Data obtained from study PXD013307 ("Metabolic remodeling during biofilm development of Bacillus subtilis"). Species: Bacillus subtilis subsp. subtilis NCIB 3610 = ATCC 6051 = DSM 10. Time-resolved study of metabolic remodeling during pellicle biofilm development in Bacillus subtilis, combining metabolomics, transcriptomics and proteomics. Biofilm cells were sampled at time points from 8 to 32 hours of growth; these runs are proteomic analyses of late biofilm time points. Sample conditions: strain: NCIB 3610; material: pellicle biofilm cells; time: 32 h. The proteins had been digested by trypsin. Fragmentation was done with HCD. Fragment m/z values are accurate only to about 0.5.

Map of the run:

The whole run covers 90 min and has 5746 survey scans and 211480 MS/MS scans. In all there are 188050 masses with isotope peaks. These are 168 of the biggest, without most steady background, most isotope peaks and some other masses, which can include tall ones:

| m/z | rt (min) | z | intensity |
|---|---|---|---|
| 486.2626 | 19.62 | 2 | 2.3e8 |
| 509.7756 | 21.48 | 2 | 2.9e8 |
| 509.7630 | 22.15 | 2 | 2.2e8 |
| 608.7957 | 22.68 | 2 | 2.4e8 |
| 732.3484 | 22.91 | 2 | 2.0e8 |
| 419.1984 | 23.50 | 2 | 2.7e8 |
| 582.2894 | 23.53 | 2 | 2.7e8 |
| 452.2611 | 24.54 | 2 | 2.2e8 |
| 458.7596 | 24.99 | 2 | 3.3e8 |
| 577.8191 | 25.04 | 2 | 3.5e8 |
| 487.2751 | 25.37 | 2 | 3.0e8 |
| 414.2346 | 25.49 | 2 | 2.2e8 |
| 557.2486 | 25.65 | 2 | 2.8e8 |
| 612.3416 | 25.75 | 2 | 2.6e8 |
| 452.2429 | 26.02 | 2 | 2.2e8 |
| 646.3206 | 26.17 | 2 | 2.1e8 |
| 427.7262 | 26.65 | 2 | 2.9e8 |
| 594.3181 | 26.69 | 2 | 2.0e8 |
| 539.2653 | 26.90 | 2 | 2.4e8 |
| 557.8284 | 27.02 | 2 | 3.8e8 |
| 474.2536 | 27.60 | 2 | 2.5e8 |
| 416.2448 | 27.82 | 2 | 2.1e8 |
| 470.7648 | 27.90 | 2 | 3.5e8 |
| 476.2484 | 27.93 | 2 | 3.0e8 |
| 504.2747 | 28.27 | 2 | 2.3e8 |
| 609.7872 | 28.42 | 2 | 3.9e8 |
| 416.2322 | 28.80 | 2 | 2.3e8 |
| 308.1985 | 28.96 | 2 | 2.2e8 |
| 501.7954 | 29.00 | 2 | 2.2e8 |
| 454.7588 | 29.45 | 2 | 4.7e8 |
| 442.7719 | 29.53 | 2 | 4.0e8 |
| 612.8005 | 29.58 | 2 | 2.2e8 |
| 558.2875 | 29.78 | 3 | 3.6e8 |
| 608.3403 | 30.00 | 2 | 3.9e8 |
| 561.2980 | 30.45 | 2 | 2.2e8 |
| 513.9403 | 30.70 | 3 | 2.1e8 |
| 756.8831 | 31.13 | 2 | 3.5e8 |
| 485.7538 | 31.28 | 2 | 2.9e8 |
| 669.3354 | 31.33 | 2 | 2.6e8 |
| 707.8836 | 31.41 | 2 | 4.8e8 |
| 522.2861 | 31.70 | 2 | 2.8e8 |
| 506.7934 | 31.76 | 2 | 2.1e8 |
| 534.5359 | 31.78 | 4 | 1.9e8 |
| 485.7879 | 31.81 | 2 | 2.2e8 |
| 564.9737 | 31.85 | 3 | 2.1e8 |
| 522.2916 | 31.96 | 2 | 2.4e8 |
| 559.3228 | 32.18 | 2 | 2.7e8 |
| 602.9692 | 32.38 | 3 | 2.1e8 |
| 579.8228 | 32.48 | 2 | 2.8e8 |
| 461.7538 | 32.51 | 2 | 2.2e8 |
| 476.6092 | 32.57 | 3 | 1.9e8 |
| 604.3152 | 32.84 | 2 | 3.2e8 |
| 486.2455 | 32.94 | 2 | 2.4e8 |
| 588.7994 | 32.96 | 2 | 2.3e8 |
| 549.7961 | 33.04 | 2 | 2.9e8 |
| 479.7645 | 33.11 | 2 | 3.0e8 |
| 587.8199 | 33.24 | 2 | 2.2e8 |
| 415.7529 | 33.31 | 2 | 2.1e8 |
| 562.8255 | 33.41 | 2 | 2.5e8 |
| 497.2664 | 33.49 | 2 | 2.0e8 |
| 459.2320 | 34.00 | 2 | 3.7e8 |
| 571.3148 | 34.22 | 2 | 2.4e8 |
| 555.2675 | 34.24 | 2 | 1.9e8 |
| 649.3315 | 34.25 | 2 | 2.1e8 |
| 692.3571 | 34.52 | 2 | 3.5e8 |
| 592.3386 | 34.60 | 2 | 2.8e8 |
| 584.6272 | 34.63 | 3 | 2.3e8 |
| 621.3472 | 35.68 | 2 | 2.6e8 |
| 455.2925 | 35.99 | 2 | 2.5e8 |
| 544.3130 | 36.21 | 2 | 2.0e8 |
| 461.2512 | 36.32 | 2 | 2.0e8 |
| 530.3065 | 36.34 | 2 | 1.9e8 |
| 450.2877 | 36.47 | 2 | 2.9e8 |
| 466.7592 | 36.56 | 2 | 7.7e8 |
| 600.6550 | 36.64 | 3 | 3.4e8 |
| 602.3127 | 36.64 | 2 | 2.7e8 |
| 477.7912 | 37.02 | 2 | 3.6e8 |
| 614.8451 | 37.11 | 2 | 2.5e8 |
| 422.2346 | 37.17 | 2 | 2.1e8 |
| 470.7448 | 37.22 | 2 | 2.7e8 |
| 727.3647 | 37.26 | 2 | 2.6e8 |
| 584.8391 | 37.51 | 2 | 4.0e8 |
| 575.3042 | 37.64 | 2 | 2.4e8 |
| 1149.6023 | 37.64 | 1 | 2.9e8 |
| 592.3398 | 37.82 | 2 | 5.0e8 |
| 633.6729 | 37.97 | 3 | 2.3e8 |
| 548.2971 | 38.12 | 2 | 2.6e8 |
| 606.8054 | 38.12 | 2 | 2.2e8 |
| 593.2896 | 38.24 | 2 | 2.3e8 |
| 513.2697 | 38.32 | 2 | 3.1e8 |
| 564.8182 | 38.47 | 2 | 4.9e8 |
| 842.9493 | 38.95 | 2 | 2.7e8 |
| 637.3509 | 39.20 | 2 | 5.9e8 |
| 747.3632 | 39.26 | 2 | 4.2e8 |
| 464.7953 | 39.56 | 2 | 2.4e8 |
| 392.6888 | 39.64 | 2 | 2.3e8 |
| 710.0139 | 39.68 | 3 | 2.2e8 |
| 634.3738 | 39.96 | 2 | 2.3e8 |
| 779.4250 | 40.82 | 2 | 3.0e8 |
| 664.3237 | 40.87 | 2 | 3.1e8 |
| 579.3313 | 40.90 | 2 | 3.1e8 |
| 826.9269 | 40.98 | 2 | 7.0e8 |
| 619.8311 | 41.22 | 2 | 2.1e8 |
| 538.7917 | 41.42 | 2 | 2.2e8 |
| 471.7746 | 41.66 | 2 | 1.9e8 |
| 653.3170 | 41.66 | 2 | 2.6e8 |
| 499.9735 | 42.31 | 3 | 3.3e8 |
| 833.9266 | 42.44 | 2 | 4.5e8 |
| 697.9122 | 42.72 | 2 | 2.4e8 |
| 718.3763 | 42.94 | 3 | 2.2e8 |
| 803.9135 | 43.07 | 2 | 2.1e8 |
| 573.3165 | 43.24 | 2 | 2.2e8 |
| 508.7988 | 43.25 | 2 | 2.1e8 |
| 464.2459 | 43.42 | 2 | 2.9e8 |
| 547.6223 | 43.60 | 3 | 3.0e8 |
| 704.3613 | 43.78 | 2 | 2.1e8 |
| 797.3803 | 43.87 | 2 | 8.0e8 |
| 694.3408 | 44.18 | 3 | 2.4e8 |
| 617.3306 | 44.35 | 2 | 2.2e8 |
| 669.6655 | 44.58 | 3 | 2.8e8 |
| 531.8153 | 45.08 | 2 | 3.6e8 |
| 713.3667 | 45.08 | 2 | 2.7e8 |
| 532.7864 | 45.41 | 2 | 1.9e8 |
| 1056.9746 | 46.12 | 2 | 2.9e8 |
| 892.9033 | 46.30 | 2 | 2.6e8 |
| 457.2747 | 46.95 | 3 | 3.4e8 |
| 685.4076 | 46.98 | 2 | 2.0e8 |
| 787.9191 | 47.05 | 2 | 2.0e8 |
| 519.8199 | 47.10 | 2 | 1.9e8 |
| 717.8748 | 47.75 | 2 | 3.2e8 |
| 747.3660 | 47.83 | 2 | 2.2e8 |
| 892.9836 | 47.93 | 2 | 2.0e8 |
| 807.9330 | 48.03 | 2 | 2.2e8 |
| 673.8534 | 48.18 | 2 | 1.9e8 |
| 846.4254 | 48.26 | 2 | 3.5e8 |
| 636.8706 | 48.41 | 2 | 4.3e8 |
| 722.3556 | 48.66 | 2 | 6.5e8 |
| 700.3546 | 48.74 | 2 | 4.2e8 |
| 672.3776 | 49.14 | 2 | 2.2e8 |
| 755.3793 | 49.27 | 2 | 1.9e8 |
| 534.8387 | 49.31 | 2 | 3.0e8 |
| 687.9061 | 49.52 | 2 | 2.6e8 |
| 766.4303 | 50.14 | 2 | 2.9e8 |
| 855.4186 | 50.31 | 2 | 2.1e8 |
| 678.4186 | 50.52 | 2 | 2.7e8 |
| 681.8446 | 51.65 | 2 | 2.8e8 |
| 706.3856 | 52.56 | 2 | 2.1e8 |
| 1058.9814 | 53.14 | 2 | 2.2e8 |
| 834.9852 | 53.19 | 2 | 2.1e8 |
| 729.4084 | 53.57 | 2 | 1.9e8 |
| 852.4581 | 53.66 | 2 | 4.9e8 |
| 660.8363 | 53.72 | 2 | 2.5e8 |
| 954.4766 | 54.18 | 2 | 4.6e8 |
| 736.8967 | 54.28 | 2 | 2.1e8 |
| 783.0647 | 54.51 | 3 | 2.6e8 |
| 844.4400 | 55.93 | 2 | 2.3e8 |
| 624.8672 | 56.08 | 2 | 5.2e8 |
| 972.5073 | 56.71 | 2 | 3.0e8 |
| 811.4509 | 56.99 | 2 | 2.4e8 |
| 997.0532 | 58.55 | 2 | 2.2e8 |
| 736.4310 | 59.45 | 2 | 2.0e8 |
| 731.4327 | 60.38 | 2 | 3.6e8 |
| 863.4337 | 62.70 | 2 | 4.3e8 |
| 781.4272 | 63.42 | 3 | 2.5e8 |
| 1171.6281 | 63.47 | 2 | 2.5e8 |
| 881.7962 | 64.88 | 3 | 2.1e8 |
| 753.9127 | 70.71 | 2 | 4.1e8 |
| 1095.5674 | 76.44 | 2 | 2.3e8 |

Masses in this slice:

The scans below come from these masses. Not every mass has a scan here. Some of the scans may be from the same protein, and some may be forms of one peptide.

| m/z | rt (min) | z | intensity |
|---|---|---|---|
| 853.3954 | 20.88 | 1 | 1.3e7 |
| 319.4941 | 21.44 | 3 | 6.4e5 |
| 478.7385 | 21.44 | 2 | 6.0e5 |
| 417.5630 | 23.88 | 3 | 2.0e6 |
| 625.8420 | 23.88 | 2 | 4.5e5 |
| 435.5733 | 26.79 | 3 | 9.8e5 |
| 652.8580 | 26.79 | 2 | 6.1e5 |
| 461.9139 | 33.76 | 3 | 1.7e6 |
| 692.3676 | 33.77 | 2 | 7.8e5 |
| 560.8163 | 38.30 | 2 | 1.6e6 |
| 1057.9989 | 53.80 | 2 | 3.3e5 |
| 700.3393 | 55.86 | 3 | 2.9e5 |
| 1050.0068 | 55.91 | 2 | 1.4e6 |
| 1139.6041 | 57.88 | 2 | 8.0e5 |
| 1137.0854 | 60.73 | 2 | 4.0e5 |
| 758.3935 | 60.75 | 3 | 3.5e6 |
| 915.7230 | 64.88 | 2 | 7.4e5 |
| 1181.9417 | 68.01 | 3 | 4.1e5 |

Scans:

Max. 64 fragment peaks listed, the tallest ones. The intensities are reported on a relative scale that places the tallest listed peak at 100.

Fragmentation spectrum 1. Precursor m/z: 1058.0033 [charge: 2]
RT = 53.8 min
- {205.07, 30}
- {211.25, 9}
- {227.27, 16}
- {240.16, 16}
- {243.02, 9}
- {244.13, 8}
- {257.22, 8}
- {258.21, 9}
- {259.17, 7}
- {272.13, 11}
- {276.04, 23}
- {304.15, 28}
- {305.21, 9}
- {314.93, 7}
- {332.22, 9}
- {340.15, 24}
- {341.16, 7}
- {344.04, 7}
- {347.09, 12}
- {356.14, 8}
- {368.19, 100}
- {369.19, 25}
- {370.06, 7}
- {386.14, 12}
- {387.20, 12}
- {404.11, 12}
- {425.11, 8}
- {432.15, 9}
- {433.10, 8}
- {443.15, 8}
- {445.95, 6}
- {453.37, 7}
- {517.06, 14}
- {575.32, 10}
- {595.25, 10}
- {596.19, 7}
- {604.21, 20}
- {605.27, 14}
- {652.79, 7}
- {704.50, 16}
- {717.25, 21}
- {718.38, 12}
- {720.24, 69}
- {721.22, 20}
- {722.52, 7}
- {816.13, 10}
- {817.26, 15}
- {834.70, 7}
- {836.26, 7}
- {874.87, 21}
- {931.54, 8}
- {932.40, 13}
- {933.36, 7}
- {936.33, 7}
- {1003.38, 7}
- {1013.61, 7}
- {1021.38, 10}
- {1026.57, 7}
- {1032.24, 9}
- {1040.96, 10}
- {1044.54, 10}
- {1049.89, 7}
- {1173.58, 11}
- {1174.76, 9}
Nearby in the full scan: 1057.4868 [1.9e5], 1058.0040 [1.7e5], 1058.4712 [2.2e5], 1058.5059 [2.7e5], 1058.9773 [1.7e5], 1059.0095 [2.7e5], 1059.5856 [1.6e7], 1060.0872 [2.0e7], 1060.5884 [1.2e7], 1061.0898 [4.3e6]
Proposed peptides:
- M(+15.99)GYPSFNEELDVLSLQEK (99%)
Fragment annotation: {"b3": 368.19, "b2": 205.07, "b3 13C": 369.19, "a3": 340.15, "y2": 276.04, "y6": 717.25, "y5": 604.21, "y4": 517.06, "y3": 404.11, "y6 13C": 718.38, "y3-H2O": 386.14, "y10": 1173.58, "y9": 1044.54, "y10 13C": 1174.76, "y8": 931.54, "y9-H2O": 1026.57}

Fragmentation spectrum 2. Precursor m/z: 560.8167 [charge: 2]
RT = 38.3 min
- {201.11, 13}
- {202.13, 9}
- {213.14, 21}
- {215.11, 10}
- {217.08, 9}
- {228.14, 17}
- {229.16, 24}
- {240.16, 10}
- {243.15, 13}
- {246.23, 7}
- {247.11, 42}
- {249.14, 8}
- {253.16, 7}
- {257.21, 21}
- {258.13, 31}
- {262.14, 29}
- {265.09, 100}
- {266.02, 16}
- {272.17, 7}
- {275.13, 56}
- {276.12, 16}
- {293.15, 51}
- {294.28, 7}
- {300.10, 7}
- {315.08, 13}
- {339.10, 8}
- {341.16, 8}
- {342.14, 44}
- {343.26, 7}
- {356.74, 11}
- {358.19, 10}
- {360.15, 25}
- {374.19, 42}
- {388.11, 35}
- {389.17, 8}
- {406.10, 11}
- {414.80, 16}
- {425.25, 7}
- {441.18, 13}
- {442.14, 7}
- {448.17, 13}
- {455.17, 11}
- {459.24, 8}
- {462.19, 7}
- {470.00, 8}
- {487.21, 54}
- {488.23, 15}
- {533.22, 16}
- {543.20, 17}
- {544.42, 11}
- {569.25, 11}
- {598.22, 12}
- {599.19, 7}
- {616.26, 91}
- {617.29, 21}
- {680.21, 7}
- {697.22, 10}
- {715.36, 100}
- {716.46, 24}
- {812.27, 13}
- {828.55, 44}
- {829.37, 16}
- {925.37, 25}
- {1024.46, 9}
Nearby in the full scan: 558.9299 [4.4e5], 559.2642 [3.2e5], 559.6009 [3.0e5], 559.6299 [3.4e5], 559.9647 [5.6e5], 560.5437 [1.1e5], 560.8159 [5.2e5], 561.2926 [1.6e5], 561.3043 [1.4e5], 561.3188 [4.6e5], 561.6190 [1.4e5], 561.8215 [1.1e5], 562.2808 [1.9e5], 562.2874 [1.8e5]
Proposed peptides:
- EYIVEIVQK (99%)
Fragment annotation: {"y6": 715.36, "a2": 265.09, "y5": 616.26, "y2": 275.13, "y4": 487.21, "b2": 293.15, "y7": 828.55, "y3": 374.19, "b3-H2O": 388.11, "y6 13C": 716.46, "y5 13C": 617.29, "y2-H2O": 257.21, "y7 13C": 829.37, "y7^2": 414.80, "y4 13C": 488.23, "b3": 406.10, "y6^2": 358.19, "b3-H2O 13C": 389.17}

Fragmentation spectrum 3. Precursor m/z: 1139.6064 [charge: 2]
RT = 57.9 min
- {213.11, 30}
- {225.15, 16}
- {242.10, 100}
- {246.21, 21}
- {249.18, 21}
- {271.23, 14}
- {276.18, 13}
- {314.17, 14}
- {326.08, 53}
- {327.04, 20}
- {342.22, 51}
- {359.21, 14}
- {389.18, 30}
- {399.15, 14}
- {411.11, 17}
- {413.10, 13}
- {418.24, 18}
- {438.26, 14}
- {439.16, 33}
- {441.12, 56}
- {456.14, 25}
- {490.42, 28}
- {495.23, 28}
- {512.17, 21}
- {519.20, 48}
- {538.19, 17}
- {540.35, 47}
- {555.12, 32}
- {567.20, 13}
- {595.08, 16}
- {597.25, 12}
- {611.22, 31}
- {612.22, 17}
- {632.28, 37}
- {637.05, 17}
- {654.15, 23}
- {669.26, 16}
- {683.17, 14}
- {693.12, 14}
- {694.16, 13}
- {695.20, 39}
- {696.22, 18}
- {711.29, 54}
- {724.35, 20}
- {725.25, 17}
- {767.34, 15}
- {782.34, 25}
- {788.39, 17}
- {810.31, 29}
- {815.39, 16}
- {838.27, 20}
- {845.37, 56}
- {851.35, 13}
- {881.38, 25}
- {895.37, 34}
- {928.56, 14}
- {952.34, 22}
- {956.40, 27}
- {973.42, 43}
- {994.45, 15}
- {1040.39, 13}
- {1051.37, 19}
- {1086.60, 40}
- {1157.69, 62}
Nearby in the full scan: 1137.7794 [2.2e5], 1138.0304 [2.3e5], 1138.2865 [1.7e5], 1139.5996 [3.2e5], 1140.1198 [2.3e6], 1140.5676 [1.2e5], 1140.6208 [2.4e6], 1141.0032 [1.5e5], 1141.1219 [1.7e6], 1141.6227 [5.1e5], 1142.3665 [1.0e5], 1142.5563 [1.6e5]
Proposed peptides:
- IQFTPDLLPSDVTGVSIYNAK (99%)
Fragment annotation: {"b2": 242.10, "y6": 695.20, "y17^2": 895.37, "b3": 389.18, "y4": 495.23, "y9": 952.34, "y6 13C": 696.22, "b2-NH3": 225.15, "b7": 815.39, "b8": 928.56, "y3-H2O": 314.17, "y8": 851.35}

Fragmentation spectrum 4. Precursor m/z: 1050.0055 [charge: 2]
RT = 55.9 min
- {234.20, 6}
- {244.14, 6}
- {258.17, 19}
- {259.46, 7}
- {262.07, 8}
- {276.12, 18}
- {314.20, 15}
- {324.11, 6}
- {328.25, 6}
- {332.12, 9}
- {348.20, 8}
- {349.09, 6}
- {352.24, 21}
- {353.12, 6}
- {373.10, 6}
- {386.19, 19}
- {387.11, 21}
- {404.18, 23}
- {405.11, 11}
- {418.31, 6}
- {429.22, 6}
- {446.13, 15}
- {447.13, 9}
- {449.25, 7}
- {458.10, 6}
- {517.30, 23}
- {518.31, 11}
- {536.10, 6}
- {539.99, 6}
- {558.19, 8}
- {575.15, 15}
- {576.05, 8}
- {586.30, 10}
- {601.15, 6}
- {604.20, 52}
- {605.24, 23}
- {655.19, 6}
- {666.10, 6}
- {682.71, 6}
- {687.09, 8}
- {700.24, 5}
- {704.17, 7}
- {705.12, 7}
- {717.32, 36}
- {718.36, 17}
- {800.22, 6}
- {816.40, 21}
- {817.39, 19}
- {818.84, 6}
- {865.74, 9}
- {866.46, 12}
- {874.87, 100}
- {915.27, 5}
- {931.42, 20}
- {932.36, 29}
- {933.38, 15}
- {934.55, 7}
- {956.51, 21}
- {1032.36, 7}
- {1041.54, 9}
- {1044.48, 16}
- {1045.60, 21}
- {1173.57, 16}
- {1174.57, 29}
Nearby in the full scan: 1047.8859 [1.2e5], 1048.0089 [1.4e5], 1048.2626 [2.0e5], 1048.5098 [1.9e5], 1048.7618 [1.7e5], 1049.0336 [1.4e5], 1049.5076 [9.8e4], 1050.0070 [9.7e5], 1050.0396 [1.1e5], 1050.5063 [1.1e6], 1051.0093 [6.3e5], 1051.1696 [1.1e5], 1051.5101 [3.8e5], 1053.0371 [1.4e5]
Compared with scan 1, this peptide measures about 16.00 Da lighter. Shared peaks include scan 1's y2, y3, y4, y5, y6, y8, y9 and y10.
Proposed peptides:
- MGYPSFNEELDVLSLQEK (99%)
Fragment annotation: {"y15^2": 874.87, "y5": 604.20, "y6": 717.32, "y5 13C": 605.24, "y3": 404.18, "y4": 517.30, "y7": 816.40, "y3-NH3": 387.11, "y8": 931.42, "y3-H2O": 386.19, "y2-H2O": 258.17, "y2": 276.12, "y6 13C": 718.36, "y10": 1173.57, "y9": 1044.48, "y5-H2O": 586.30, "b4": 449.25, "a3": 324.11, "b5": 536.10, "a6": 655.19}

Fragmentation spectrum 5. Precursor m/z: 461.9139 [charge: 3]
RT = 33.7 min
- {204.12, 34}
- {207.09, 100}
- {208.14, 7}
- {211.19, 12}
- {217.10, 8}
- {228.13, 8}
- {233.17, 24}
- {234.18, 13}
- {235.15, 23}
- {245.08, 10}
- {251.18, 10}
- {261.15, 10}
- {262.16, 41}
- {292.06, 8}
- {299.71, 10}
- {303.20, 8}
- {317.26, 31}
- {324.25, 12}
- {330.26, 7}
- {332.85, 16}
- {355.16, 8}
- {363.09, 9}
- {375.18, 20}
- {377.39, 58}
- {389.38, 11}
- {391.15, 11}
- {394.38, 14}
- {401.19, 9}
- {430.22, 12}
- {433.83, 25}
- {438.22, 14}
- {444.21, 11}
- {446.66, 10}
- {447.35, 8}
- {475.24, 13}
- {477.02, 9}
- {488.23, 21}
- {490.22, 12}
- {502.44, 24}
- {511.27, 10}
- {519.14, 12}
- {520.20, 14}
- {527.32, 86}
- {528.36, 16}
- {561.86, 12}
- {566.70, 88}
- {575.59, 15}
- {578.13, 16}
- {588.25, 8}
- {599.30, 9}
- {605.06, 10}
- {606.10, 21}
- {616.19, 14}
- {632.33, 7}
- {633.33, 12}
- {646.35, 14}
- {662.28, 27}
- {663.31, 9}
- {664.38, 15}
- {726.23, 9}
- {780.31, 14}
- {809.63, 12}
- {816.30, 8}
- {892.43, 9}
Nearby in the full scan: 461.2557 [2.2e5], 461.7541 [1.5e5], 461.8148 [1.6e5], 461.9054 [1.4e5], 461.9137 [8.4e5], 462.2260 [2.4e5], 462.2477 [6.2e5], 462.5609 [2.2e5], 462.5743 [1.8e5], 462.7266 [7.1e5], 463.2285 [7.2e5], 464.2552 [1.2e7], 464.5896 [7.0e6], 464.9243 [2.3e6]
Proposed peptides:
- AYQEDLHPLLGK (99%)
Fragment annotation: {"a2": 207.09, "y5": 527.32, "y2": 204.12, "y3": 317.26, "b2": 235.15, "y6^2": 332.85, "y5 13C": 528.36, "y10^2": 575.59, "y6": 664.38, "y4": 430.22, "y7^2": 389.38, "y8^2": 446.66, "y9^2": 511.27, "b3": 363.09, "y8": 892.43, "b2-H2O": 217.10}

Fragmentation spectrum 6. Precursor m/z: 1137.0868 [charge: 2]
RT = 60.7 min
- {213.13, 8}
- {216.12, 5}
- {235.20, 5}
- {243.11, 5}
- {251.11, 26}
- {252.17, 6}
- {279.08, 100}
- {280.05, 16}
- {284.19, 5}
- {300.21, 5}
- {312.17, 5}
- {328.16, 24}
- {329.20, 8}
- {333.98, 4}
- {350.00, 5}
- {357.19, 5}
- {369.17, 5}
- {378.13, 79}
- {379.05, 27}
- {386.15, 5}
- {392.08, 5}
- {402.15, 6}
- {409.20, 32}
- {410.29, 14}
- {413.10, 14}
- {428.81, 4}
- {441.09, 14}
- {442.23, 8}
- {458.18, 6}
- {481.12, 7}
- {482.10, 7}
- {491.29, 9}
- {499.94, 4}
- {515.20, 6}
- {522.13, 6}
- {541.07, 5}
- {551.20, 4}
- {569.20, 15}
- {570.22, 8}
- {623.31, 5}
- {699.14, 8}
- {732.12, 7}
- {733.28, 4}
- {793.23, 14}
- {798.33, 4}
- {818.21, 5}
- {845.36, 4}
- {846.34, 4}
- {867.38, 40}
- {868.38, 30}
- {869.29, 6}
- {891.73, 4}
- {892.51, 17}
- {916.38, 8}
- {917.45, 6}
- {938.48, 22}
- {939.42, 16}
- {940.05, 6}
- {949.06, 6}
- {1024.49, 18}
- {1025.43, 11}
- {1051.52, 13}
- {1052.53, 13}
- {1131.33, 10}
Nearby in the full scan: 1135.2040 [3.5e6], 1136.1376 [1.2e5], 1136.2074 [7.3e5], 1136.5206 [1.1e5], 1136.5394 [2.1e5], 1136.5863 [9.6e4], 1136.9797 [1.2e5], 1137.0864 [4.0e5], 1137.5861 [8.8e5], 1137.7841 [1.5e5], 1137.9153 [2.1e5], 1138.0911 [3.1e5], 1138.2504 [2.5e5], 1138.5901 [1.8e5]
Proposed peptides:
- DYVIPDDIQYLAPFTLPHR (99%)
Fragment annotation: {"b2": 279.08, "b3": 378.13, "y7": 867.38, "y3": 409.20, "b3 13C": 379.05, "a2": 251.11, "y8": 938.48, "y8 13C": 939.42, "y9": 1051.52, "b4": 491.29, "y5": 623.31, "b7": 818.21, "y3-NH3": 392.08, "y2": 312.17}

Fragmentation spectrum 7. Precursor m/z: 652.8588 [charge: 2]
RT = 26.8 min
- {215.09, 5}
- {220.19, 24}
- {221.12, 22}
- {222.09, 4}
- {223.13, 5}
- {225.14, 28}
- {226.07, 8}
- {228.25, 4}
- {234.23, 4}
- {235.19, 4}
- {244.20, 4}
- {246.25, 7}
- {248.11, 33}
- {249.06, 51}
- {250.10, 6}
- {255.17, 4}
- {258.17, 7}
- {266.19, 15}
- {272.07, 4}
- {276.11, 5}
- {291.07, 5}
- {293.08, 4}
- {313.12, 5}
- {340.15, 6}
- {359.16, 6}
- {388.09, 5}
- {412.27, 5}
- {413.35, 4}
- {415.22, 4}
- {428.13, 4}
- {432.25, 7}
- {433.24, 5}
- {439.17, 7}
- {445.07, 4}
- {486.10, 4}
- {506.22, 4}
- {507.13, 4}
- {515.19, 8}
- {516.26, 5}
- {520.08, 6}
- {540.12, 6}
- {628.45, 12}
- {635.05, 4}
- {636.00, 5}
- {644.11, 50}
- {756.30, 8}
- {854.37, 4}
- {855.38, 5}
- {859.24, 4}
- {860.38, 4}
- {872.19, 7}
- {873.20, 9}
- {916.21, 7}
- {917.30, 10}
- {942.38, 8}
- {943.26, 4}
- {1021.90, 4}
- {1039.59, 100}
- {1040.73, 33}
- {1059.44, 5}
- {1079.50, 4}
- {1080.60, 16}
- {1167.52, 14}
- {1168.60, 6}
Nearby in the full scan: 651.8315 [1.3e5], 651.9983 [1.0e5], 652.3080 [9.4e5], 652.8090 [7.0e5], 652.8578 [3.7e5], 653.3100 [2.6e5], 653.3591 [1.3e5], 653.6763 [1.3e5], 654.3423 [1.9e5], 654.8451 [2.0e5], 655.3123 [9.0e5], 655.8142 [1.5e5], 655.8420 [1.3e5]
Proposed peptides:
- QHPSVQLGVSPR (99%)
Fragment annotation: {"y10": 1039.59, "b2-NH3": 249.06, "parent-H2O^2": 644.11, "b2-H2O": 248.11, "y10 13C": 1040.73, "b2": 266.19, "y6": 628.45, "y5": 515.19, "y7": 756.30, "y9": 942.38, "b4-H2O": 432.25, "y3": 359.16, "y8": 855.38, "y9 13C": 943.26, "y2-NH3": 255.17, "y2": 272.07}

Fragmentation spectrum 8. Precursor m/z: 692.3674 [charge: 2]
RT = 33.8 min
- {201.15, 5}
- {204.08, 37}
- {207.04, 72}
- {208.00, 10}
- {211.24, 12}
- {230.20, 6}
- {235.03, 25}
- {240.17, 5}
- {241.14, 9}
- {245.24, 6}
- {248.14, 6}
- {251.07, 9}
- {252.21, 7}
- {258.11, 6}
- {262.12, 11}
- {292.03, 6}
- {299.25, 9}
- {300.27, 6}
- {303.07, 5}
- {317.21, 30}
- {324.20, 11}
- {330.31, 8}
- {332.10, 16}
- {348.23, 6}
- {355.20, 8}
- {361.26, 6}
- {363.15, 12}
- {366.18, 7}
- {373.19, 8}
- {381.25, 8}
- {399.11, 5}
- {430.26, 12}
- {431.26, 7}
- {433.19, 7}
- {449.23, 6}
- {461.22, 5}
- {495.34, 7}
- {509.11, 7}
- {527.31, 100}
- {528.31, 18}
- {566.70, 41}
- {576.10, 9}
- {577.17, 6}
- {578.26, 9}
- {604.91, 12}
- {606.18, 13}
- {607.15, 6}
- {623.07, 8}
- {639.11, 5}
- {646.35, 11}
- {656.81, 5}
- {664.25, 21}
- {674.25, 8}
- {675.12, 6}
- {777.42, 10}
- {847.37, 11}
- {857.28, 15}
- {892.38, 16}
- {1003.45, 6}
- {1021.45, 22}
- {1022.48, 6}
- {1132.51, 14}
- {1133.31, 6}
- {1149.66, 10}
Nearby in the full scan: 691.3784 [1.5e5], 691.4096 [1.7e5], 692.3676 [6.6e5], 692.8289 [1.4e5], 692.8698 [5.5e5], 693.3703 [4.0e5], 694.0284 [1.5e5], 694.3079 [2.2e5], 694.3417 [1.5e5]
The same neutral mass as scan 5, in a different charge state and at about the same time. The peaks in common include scan 5's b2, b3, y2, y3, y4, y5, y6 and y8.
Proposed peptides:
- AYQEDLHPLLGK (99%)
Fragment annotation: {"y5": 527.31, "a2": 207.04, "y2": 204.08, "y3": 317.21, "b2": 235.03, "y9": 1021.45, "y6": 664.25, "y5 13C": 528.31, "y8": 892.38, "b7": 857.28, "y10-NH3": 1132.51, "y4": 430.26, "b3": 363.15, "y6-H2O": 646.35, "y10": 1149.66, "y7": 777.42, "y9 13C": 1022.48, "y9-H2O": 1003.45, "b5": 607.15, "y10-NH3 13C": 1133.31, "y11^2": 656.81}

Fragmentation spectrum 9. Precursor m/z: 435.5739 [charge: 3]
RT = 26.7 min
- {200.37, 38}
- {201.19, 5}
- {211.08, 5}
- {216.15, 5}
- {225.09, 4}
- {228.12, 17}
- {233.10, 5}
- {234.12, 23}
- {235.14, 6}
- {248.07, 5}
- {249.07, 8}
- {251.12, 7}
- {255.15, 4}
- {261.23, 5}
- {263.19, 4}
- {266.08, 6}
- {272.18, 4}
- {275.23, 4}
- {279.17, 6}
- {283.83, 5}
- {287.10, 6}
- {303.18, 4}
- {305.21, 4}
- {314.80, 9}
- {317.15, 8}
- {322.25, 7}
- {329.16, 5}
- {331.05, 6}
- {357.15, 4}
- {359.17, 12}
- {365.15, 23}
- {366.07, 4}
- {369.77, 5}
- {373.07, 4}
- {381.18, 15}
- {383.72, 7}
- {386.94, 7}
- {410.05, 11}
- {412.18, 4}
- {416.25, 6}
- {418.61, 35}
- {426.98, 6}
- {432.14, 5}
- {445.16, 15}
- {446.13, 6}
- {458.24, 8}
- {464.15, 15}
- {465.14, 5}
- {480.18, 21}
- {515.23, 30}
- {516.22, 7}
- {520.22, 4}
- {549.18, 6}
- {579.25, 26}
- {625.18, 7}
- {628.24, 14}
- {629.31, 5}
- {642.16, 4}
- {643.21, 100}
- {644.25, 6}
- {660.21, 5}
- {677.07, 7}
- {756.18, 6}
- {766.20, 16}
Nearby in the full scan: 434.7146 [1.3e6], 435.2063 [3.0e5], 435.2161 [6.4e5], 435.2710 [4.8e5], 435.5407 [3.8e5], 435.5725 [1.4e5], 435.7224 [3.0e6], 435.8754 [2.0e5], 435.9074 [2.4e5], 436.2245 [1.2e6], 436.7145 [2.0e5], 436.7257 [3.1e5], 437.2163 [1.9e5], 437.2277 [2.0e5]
Same neutral mass as scan 7, at another charge and at about the same time. Shared peaks include that scan's b2, y2, y3, y5 and y6.
Proposed peptides:
- QHPSVQLGVSPR (99%)
Fragment annotation: {"y5": 515.23, "y6": 628.24, "y3": 359.17, "y6^2": 314.80, "b2-NH3": 249.07, "y4": 458.24, "y5 13C": 516.22, "b2": 266.08, "b5": 549.18, "y6 13C": 629.31, "b4-H2O": 432.14, "b2-H2O": 248.07, "y2": 272.18, "y10^2": 520.22}

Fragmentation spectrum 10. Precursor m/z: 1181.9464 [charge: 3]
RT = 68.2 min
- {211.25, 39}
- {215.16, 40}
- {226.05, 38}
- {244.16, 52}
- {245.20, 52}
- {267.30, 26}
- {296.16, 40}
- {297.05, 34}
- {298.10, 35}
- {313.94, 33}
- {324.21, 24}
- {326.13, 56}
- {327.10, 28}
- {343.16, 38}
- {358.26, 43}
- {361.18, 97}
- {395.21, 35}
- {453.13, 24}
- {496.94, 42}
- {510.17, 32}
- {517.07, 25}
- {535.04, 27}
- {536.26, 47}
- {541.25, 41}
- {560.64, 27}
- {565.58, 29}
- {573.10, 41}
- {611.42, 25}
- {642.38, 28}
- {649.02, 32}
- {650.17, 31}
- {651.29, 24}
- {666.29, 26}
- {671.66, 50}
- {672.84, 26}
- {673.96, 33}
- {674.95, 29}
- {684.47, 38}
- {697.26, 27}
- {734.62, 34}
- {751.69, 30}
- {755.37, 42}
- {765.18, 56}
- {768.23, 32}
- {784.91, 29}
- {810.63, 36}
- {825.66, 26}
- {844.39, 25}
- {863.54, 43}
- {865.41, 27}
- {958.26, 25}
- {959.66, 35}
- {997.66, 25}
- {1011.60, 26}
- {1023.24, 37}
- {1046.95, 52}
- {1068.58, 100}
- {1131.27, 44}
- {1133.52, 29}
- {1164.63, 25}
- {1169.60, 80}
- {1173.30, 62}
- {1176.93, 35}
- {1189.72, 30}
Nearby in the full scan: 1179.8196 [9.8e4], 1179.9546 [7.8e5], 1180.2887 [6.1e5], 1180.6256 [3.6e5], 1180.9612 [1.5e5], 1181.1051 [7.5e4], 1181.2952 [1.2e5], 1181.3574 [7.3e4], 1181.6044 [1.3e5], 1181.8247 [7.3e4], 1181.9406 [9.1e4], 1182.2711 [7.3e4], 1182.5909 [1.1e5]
Proposed peptides: unknown

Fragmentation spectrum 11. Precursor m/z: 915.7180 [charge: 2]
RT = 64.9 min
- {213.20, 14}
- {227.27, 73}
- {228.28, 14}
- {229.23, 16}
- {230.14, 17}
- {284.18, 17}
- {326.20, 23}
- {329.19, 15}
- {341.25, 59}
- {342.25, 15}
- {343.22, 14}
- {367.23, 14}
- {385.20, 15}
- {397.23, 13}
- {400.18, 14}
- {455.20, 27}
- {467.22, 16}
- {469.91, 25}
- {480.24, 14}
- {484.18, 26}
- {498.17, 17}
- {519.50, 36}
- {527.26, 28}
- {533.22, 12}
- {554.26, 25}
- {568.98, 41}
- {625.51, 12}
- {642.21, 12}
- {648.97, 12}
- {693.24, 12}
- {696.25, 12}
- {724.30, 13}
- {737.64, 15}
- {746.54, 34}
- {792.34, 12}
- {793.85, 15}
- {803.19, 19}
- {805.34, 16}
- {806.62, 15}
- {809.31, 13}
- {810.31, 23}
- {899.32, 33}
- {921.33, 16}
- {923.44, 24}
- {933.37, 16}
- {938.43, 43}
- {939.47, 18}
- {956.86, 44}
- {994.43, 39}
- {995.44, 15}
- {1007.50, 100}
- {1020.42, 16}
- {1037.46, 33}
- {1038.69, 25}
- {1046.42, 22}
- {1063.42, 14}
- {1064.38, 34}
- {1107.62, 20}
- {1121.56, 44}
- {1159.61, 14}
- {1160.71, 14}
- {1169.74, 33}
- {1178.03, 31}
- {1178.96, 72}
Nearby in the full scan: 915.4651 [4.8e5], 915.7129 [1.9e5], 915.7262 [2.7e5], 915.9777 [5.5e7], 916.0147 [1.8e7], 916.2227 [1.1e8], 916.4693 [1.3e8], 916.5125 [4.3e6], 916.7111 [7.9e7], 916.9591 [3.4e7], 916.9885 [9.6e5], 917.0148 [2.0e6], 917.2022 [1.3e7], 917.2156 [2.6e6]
Proposed peptides: not identified

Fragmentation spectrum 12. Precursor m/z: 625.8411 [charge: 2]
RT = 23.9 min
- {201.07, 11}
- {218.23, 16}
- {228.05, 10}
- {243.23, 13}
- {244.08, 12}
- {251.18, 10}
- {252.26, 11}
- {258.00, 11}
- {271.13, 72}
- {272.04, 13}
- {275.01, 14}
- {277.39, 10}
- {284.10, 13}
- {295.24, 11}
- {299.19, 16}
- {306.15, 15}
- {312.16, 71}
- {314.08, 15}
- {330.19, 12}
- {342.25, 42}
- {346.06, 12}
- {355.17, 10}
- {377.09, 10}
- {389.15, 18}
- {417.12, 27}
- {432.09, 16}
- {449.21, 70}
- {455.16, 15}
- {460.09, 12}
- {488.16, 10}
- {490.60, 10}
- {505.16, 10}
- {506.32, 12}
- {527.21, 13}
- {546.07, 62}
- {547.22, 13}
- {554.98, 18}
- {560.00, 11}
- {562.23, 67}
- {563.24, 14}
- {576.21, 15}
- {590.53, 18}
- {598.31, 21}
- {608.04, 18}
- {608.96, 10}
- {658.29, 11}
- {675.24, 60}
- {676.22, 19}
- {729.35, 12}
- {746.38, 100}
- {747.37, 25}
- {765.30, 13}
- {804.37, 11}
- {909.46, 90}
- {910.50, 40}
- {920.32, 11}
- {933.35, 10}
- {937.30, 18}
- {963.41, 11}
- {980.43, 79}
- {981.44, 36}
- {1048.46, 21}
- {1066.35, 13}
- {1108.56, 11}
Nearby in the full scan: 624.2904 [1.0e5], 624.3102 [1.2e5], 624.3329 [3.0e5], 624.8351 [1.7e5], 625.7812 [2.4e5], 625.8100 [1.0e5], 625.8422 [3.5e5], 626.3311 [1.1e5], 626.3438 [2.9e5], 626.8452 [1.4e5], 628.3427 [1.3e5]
Proposed peptides:
- AAQAYALLHHR (99%)
Fragment annotation: {"y6": 746.38, "y7": 909.46, "y8": 980.43, "b3": 271.13, "y2": 312.16, "y3": 449.21, "y4": 562.23, "y5": 675.24, "b4": 342.25, "y7 13C": 910.50, "y8 13C": 981.44, "y6 13C": 747.37, "y5 13C": 676.22, "y10^2": 590.53, "y9^2": 554.98, "b6": 576.21, "a4": 314.08, "y4 13C": 563.24, "y6-NH3": 729.35, "y9": 1108.56, "y5-NH3": 658.29, "b5-NH3": 488.16, "b5": 505.16}

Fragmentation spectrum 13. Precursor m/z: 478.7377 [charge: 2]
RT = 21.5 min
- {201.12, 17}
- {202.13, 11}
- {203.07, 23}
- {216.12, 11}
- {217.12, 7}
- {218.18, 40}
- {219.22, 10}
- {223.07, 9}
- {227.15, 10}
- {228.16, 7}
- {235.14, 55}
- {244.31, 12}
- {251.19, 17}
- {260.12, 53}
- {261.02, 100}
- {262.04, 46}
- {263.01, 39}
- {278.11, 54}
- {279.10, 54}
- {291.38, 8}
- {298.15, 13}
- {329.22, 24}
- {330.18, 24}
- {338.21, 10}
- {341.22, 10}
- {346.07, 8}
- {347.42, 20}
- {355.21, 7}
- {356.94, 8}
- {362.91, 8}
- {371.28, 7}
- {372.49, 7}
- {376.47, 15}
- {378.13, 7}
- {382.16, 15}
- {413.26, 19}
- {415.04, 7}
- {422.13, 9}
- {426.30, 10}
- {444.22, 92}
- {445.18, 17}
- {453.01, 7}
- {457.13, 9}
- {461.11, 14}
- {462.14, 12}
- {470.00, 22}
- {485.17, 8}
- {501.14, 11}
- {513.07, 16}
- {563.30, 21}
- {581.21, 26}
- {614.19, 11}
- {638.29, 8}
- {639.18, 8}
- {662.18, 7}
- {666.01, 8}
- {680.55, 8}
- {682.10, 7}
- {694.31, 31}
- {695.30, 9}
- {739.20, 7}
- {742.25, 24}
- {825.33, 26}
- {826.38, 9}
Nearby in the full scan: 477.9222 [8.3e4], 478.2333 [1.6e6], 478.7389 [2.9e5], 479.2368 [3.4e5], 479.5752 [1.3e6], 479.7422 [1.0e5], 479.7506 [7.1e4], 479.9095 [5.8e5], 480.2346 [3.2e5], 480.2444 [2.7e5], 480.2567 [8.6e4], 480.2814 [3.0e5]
Proposed peptides:
- MMLHPEAK (99%)
Fragment annotation: {"y4": 444.22, "a2": 235.14, "y2": 218.18, "y6": 694.31, "y7": 825.33, "y5": 581.21, "y7^2": 413.26, "y4 13C": 445.18, "b4": 513.07, "y7 13C": 826.38, "y6 13C": 695.30, "a4": 485.17, "b6": 739.20}

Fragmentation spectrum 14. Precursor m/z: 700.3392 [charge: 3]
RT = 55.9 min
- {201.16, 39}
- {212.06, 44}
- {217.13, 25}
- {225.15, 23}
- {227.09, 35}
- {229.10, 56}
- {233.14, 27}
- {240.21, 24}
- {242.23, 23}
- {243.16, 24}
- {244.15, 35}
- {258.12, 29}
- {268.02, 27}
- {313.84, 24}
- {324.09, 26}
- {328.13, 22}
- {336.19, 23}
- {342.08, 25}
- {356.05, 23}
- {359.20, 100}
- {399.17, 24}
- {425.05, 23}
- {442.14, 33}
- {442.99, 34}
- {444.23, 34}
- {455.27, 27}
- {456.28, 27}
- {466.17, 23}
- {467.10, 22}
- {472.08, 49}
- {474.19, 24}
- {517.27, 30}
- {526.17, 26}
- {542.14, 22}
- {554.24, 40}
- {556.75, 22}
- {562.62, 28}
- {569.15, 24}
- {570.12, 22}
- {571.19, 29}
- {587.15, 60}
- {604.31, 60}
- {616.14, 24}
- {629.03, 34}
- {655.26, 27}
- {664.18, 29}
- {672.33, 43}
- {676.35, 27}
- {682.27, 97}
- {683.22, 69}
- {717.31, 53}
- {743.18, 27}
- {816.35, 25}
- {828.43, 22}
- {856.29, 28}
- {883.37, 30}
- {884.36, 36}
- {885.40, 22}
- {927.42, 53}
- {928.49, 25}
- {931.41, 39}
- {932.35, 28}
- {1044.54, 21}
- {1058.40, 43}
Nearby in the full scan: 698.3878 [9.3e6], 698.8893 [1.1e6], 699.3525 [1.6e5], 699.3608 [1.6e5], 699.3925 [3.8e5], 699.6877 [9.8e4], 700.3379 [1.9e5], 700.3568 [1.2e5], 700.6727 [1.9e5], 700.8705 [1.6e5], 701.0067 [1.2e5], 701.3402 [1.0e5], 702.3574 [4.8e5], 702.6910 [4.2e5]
Same neutral mass as scan 4, in a different charge state and at about the same time. Shared peaks include scan 4's y4, y5, y6, y7, y8 and y9.
Proposed peptides:
- MGYPSFNEELDVLSLQEK (90%)
Fragment annotation: {"y6^2": 359.20, "y10^2": 587.15, "y5": 604.31, "y6": 717.31, "y8": 931.41, "y4": 517.27, "y2-H2O": 258.12, "y8 13C": 932.35, "a6": 655.26, "a3": 324.09, "y7": 816.35, "y8^2": 466.17, "y9": 1044.54}

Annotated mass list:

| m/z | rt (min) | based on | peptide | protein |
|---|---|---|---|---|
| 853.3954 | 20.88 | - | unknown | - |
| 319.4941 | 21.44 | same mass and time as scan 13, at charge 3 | MMLHPEAK | yeaC |
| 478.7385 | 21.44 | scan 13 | MMLHPEAK | yeaC |
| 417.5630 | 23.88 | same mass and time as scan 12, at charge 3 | AAQAYALLHHR | yeaC |
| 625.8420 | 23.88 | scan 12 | AAQAYALLHHR | yeaC |
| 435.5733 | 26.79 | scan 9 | QHPSVQLGVSPR | yeaC |
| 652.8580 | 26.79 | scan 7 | QHPSVQLGVSPR | yeaC |
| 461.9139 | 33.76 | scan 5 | AYQEDLHPLLGK | yeaC |
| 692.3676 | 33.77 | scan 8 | AYQEDLHPLLGK | yeaC |
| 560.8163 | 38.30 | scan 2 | EYIVEIVQK | yeaC |
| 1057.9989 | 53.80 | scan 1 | M(+15.99)GYPSFNEELDVLSLQEK | yeaC |
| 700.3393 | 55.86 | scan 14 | MGYPSFNEELDVLSLQEK | yeaC |
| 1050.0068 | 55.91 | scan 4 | MGYPSFNEELDVLSLQEK | yeaC |
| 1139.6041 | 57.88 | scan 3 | IQFTPDLLPSDVTGVSIYNAK | yeaC |
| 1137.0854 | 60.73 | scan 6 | DYVIPDDIQYLAPFTLPHR | yeaC |
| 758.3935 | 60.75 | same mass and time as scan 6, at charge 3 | DYVIPDDIQYLAPFTLPHR | yeaC |
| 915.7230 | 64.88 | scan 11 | unknown | - |
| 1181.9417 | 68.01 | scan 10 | unknown | - |

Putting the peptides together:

- Scans 1, 2, 3, 4, 5, 6, 7, 8, 9, 12, 13 and 14: 8 peptides of Uncharacterized protein YeaC (yeaC, P94474). These scans cover residues 2-13, 70-90, 175-192, 226-234, 237-248 and 256-293 of its 320 residues.